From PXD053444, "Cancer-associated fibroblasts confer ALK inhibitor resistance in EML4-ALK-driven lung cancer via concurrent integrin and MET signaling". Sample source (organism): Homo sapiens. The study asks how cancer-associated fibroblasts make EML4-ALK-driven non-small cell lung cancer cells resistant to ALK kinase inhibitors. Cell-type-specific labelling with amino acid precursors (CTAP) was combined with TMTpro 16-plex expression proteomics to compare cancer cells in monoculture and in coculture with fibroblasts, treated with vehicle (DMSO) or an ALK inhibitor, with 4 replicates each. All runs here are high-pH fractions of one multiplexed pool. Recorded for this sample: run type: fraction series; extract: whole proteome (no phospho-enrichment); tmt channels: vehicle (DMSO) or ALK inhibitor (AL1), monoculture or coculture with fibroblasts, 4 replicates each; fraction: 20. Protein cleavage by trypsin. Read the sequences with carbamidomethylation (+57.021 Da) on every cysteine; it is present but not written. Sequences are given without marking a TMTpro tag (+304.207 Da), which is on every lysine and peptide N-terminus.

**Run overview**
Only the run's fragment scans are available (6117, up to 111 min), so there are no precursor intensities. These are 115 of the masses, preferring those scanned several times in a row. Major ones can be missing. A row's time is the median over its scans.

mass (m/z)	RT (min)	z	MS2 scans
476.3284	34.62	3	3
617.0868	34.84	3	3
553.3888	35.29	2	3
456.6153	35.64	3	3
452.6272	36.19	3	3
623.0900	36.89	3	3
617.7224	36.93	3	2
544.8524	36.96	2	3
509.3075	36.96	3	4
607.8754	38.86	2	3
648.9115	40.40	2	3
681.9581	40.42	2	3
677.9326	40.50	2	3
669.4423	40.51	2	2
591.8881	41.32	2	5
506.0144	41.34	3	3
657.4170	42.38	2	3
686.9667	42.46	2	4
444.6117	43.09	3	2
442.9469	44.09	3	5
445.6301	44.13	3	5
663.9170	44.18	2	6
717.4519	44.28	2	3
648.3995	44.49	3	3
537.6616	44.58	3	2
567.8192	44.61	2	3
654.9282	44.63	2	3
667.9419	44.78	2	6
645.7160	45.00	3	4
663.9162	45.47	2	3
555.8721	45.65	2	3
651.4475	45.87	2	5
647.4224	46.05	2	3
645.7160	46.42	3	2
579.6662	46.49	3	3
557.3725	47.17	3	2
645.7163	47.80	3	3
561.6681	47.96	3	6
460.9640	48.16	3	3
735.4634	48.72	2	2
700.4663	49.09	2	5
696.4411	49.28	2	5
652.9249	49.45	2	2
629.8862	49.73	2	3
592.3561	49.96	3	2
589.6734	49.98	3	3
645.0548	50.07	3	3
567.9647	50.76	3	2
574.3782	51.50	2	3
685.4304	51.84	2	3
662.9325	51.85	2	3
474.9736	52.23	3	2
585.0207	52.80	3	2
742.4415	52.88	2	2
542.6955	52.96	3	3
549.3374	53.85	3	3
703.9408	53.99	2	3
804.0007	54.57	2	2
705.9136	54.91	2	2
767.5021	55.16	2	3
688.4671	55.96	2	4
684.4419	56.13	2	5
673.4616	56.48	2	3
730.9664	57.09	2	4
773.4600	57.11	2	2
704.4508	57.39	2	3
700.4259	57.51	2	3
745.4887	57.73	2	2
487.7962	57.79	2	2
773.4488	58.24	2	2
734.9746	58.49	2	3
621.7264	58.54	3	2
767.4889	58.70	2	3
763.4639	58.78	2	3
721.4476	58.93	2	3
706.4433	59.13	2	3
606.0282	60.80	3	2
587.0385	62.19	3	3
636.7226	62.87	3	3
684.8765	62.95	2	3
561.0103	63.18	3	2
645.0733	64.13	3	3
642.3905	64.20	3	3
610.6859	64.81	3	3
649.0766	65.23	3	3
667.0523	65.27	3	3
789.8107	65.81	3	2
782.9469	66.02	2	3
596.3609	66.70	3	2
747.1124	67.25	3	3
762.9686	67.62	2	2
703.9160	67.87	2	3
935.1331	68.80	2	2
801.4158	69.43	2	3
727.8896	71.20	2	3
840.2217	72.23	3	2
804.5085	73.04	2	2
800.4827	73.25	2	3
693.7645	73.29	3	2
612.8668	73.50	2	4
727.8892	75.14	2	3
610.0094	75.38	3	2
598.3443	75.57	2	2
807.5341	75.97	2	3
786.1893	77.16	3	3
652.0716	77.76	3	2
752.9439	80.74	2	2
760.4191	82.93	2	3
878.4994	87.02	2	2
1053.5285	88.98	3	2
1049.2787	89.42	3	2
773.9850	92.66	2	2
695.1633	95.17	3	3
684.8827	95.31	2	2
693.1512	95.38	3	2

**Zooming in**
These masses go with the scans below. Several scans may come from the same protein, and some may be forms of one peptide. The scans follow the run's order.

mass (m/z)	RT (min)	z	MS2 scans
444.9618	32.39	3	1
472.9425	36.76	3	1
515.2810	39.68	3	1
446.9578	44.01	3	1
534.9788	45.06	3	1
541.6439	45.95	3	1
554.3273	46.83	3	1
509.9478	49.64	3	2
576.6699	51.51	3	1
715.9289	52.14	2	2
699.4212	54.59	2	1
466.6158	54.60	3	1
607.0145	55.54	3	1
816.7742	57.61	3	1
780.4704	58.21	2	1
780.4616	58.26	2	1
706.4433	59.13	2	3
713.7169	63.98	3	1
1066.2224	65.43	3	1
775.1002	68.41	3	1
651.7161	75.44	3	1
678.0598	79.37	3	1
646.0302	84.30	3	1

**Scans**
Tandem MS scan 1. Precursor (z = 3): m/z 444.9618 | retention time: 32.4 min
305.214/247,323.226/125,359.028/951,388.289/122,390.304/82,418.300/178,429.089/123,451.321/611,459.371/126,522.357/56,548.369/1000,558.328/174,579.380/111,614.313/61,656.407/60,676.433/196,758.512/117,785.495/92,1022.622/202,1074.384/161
Possible identities: no reliable match

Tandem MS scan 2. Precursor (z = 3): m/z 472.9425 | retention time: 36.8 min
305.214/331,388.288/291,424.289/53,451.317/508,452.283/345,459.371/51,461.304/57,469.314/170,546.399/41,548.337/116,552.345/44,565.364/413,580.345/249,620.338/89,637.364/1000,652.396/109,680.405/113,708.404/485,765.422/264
Possible identities:
1) FQGAGSNK: 99%
Source protein: Interleukin enhancer-binding factor 3 (ILF3, Q12906)
Marked peaks: intact tag 305.214; a1 424.289; y1 451.317; b1 452.283; y2-17 548.337; a2 552.345; y2 565.364; b2 580.345; b3-17 620.338; b3 637.364; y3 652.396; a4 680.405; b4 708.404; b5 765.422

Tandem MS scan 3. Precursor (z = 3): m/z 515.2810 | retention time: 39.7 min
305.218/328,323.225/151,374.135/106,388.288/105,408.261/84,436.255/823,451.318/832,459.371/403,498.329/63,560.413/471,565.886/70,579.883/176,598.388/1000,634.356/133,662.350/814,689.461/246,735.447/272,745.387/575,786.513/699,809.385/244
Possible identities:
1) MPEM[+15.9949]HFK: 99%
Source protein: Neuroblast differentiation-associated protein AHNAK (AHNAK, Q09666)
Marked peaks: PEM[+15.9949] internal 374.135; a1 408.261; b1 436.255; y1 451.318; y2 598.388; a3 634.356; b3 662.350; y3 735.447; b4-64 745.387; b4 809.385

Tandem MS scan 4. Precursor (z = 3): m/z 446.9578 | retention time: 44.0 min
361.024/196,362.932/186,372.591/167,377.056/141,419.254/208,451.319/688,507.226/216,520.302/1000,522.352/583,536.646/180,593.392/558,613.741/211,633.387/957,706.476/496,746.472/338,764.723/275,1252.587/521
Possible identities:
1) NTLLAAK: 50%
2) NTIIAAK: 50%
Source protein: Bifunctional methylenetetrahydrofolate dehydrogenase/cyclohydrolase 2, mitochondrial (MTHFD2L, Q9H903) (or a close relative)
Marked peaks (best match): b1 419.254; y1 451.319; b2 520.302; y2 522.352; y3 593.392; b3 633.387; y4 706.476; b4 746.472

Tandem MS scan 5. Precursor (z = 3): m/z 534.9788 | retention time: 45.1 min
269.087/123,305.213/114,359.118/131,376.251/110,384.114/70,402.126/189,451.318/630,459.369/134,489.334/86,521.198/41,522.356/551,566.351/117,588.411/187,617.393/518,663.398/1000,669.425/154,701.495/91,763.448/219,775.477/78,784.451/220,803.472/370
Possible identities:
1) ALQWHPDK: 99%
Source protein: DnaJ homolog subfamily B member 2 (DNAJB2, P25686)
Marked peaks: intact tag 305.213; b1 376.251; y1 451.318; b2 489.334; y2 566.351; b3 617.393; y3 663.398; a4 775.477; b4 803.472

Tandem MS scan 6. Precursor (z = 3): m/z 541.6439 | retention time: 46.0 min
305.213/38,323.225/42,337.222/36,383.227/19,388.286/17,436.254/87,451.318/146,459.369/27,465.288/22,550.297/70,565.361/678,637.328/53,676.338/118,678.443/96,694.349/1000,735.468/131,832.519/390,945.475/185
Possible identities:
1) MNSGPPGLGGK: 99%
Source protein: Ribosome biogenesis regulatory protein homolog (RRS1, Q15050)
Marked peaks: intact tag 305.213; b1 436.254; y1 451.318; y7^2 465.288; b2 550.297; y3 565.361; b3 637.328; b4-18 676.338; y4 678.443; b4 694.349; y5 735.468; y6 832.519; b7 945.475

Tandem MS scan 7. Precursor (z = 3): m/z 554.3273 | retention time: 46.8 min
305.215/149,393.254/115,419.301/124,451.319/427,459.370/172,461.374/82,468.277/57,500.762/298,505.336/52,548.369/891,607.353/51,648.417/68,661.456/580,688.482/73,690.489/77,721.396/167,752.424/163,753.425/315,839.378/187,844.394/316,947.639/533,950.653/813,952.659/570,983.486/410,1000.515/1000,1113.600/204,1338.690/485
Possible identities:
1) YRNFDIPK: 99%
Source protein: Chloride intracellular channel protein 4 (CLIC4, Q9Y696)
Marked peaks: intact tag 305.215; y1 451.319; b1 468.277; b5^2 500.762; y2 548.369; b2-17 607.353; y3 661.456; b3-17 721.396; b5-17 983.486; b5 1000.515; b6 1113.600

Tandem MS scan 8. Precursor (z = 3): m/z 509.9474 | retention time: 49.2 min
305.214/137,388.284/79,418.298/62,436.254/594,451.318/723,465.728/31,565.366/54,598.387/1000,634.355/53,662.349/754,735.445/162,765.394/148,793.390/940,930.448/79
Compared with scan 3, the neutral mass is about 16.00 Da lighter. Recurring here: that scan's b1, b3, y1, y2 and y3. Shifted by that mass: that scan's b4 to 793.390.
Possible identities:
1) MPEMHFK: 99%
Source protein: Neuroblast differentiation-associated protein AHNAK (AHNAK, Q09666)
Marked peaks: intact tag 305.214; b1 436.254; y1 451.318; b5^2 465.728; y2 598.387; a3 634.355; b3 662.349; y3 735.445; a4 765.394; b4 793.390; b5 930.448

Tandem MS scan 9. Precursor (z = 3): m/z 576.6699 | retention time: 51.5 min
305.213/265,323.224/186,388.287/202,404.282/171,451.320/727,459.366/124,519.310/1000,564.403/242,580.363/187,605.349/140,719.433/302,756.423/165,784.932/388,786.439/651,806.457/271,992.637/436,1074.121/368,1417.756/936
Possible identities:
1) VDLSSWREK: 99%
Source protein: Guanine nucleotide-binding protein-like 1 (GNL1, P36915)
Marked peaks: intact tag 305.213; b1 404.282; y1 451.320; b2 519.310; y2 580.363; y7^2 605.349; b4 719.433; b5 806.457

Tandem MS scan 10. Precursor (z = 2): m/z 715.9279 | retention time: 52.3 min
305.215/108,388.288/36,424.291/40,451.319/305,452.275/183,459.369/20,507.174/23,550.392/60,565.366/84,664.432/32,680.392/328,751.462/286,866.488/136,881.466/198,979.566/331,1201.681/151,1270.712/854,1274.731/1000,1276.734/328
Possible identities:
1) FVSIDNK: 90%
Source protein: Renalase (RNLS, Q5VYX0)
Marked peaks: intact tag 305.215; a1 424.291; y1 451.319; b1 452.275; y2 565.366; y3 680.392; b4 751.462; b5 866.488; y6 979.566

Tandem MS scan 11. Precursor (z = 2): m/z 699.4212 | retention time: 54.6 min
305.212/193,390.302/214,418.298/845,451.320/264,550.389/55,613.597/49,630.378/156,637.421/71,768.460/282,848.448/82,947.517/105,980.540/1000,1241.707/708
Possible identities:
1) LPDMSVK: 99%
Source protein: Neuroblast differentiation-associated protein AHNAK (AHNAK, Q09666)
Marked peaks: intact tag 305.212; a1 390.302; b1 418.298; y1 451.320; y2 550.389; b3 630.378; y3 637.421; y4 768.460; b5 848.448; b6 947.517; y6 980.540

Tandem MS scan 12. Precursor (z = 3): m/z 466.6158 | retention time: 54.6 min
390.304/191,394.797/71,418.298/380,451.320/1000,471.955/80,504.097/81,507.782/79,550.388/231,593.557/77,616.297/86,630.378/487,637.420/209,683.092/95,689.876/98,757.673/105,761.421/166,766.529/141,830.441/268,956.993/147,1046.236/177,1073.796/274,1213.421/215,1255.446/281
Same neutral mass as scan 11, at another charge and at about the same time. The peaks in common include that scan's b1, b3, y1, y2 and y3.
Possible identities:
1) LPDMSVK: 98%
Source protein: Neuroblast differentiation-associated protein AHNAK (AHNAK, Q09666)
Marked peaks: a1 390.304; b1 418.298; y1 451.320; y2 550.388; b3 630.378; y3 637.420; b4 761.421; b5-18 830.441

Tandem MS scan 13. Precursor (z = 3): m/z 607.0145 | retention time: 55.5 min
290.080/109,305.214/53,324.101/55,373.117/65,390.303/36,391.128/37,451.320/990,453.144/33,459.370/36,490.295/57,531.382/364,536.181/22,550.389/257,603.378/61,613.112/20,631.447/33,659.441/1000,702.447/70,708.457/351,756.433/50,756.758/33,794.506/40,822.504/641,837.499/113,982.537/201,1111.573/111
Possible identities:
1) LLQYCETGVK: 99%
Source protein: Mitochondrial 10-formyltetrahydrofolate dehydrogenase (ALDH1L2, Q3SY69)
Marked peaks: CE internal 290.080; intact tag 305.214; YC internal 324.101; CET-18 internal 373.117; a1 390.303; CET internal 391.128; y1 451.320; YCE internal 453.144; b2 531.382; y2 550.389; a3 631.447; b3 659.441; y4 708.457; a4 794.506; b4 822.504; y5 837.499; b5 982.537; b6 1111.573

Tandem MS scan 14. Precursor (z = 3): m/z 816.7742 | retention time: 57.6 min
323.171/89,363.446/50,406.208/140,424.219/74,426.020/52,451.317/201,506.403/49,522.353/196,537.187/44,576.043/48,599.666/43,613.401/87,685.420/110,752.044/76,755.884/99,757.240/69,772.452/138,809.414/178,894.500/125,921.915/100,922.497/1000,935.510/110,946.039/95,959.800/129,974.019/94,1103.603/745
Possible identities:
1) MTNTGLPGPATPAYSYAK: 90%
Source protein: CTTNBP2 N-terminal-like protein (CTTNBP2NL, Q9P2B4)
Marked peaks: PGPA internal 323.171; PGPAT internal 424.219; y1 451.317; y2 522.353; y3 685.420; y4 772.452; b5 809.414; a6 894.500; b6 922.497; y5 935.510; y7 1103.603

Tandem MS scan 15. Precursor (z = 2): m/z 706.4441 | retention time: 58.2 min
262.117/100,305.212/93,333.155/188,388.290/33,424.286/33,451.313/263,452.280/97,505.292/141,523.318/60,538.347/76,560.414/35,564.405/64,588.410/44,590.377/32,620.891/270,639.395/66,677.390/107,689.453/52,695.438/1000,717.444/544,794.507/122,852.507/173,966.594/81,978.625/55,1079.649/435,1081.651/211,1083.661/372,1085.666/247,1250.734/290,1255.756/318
Possible identities:
1) EALVPFK: 75%
Source protein: Protein MON2 homolog (MON2, Q7Z3U7), if the peptide is right
Marked peaks: intact tag 305.212; y1 451.313; b2 505.292; a3 590.377; a4 689.453; y3 695.438; b4 717.444; y4 794.507; y6 978.625

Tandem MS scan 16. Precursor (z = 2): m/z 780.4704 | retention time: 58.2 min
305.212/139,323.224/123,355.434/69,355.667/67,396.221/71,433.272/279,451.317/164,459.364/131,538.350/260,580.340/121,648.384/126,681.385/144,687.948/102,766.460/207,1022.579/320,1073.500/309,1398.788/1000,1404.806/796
Possible identities:
1) QFTILDSK: 99%
Source protein: Cyclic GMP-AMP phosphodiesterase SMPDL3A (SMPDL3A, Q92484)
Marked peaks: intact tag 305.212; b1 433.272; y1 451.317; y2 538.350; b2 580.340; b3 681.385; y4 766.460; b6 1022.579

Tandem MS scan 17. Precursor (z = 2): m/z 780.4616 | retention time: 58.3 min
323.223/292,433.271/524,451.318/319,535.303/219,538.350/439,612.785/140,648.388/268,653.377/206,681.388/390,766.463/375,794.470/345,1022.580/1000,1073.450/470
Same precursor as scan 16 and at about the same time. Shared peaks include that scan's b1, b3, b6, y1, y2 and y4.
Possible identities:
1) QFTILDSK: 90%
Source protein: Cyclic GMP-AMP phosphodiesterase SMPDL3A (SMPDL3A, Q92484)
Marked peaks: b1 433.271; y1 451.318; y2 538.350; y3 653.377; b3 681.388; y4 766.463; b4 794.470; b6 1022.580

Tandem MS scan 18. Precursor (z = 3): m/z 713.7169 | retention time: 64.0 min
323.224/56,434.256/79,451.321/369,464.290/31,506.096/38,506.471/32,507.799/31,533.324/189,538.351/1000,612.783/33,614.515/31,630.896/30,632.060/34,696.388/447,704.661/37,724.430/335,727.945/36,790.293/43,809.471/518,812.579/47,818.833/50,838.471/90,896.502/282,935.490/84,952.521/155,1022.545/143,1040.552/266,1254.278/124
Possible identities:
1) EVYLSGSFNNWSK: 99%
Source protein: 5'-AMP-activated protein kinase subunit beta-1 (PRKAB1, Q9Y478)
Marked peaks: b1 434.256; y1 451.321; b2 533.324; y2 538.351; b3 696.388; y3 724.430; b4 809.471; y4 838.471; b5 896.502; y5-17 935.490; y5 952.521; b7-18 1022.545; b7 1040.552

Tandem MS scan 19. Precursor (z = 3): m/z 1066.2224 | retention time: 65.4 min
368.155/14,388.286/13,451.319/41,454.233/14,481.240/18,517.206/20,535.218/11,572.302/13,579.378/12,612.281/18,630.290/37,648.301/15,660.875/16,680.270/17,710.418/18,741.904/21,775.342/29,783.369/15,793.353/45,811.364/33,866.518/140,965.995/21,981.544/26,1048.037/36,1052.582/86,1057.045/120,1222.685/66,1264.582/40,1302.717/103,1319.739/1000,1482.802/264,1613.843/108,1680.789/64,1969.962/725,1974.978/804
Possible identities:
1) DLYANTVLSGGSTMYPGIADRMQK: 90%
Source protein: Beta-actin-like protein 2 (ACTBL2, Q562R1)
Marked peaks: y1 451.319; y2 579.378; y3 710.418; y10^2 741.904; y4 866.518; y5 981.544; y6 1052.582; y8 1222.685; y9-17 1302.717; y9 1319.739; y11 1613.843; b16 1974.978

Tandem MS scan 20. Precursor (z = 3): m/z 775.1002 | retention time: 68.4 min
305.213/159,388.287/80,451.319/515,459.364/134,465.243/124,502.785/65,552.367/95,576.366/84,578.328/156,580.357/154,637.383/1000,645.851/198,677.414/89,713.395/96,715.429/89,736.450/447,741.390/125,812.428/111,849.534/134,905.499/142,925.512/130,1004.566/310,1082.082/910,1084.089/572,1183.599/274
Possible identities:
1) CLYALEEGIVRYTK: 90%
Source protein: Large ribosomal subunit protein bL27m (MRPL27, Q9P0M9)
Marked peaks: intact tag 305.213; y1 451.319; b1 465.243; y2 552.367; b2 578.328; a3 713.395; y3 715.429; b3 741.390; b4 812.428; b5 925.512; b7 1183.599

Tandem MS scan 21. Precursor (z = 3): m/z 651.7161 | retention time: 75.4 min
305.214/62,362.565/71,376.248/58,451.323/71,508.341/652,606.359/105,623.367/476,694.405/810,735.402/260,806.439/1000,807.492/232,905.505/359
Possible identities:
1) AMVEAVQLIADGK: 99%
Source protein: Mitochondrial 10-formyltetrahydrofolate dehydrogenase (ALDH1L2, Q3SY69)
Marked peaks: intact tag 305.214; b1 376.248; y1 451.323; y2 508.341; b3 606.359; y3 623.367; y4 694.405; b4 735.402; b5 806.439; y5 807.492; b6 905.505

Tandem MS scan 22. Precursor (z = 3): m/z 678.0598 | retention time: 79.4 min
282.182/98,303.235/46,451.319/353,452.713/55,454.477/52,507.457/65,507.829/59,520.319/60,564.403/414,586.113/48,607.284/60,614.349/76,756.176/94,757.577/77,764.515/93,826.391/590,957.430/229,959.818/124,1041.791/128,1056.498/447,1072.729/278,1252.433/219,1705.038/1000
Possible identities:
1) YDENMVLVSLLK: 99%
Source protein: Ubiquitin-like modifier-activating enzyme ATG7 (ATG7, O95352)
Marked peaks: y1 451.319; y2 564.403; y4 764.515; b4 826.391; b5 957.430; b6 1056.498

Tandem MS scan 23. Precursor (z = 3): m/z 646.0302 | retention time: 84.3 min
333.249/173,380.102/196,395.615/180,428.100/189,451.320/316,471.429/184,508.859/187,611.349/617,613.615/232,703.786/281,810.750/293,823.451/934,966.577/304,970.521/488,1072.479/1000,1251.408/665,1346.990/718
Possible identities:
1) LFEEFLELCK: 90%
Source protein: Death domain-associated protein 6 (DAXX, Q9UER7)
Marked peaks: y1 451.320; y2 611.349; b4 823.451; b5 970.521

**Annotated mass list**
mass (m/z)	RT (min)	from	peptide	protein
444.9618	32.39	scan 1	unknown	-
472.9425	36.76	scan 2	FQGAGSNK	ILF3
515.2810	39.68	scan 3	MPEM[+15.9949]HFK	AHNAK
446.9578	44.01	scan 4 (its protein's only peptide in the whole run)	NTLLAAK (I or L uncertain)	MTHFD2L (or a close relative) (rests on one peptide)
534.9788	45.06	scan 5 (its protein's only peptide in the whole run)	ALQWHPDK	DNAJB2 (rests on one peptide)
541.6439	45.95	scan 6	MNSGPPGLGGK	RRS1
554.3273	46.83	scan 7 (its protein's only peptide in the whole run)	YRNFDIPK	CLIC4 (rests on one peptide)
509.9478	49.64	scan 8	MPEMHFK	AHNAK
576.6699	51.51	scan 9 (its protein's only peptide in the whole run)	VDLSSWREK	GNL1 (rests on one peptide)
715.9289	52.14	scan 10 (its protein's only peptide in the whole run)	FVSIDNK	RNLS (rests on one peptide)
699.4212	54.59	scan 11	LPDMSVK	AHNAK
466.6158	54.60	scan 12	LPDMSVK	AHNAK
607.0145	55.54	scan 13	LLQYCETGVK	ALDH1L2
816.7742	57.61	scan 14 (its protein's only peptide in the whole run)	MTNTGLPGPATPAYSYAK	CTTNBP2NL (rests on one peptide)
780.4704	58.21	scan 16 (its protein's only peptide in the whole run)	QFTILDSK	SMPDL3A (rests on one peptide)
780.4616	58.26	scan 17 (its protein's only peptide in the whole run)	QFTILDSK	SMPDL3A (rests on one peptide)
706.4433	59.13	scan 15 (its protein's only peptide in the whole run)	EALVPFK (uncertain)	MON2, if the peptide is right (rests on one peptide)
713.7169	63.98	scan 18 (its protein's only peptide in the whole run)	EVYLSGSFNNWSK	PRKAB1 (rests on one peptide)
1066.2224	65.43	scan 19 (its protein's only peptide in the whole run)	DLYANTVLSGGSTMYPGIADRMQK	ACTBL2 (rests on one peptide)
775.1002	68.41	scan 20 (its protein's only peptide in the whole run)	CLYALEEGIVRYTK	MRPL27 (rests on one peptide)
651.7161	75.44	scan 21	AMVEAVQLIADGK	ALDH1L2
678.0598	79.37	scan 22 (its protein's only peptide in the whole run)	YDENMVLVSLLK	ATG7 (rests on one peptide)
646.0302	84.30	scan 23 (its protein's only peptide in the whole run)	LFEEFLELCK	DAXX (rests on one peptide)

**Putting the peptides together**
- Scans 3, 8, 11 and 12: 2 peptides of Neuroblast differentiation-associated protein AHNAK (AHNAK, Q09666). These scans cover residues 687-693 and 1185-1191 of its 5890 residues.
- Scans 13 and 21: 2 peptides of Mitochondrial 10-formyltetrahydrofolate dehydrogenase (ALDH1L2, Q3SY69). These scans cover residues 197-209 and 779-788 of its 923 residues.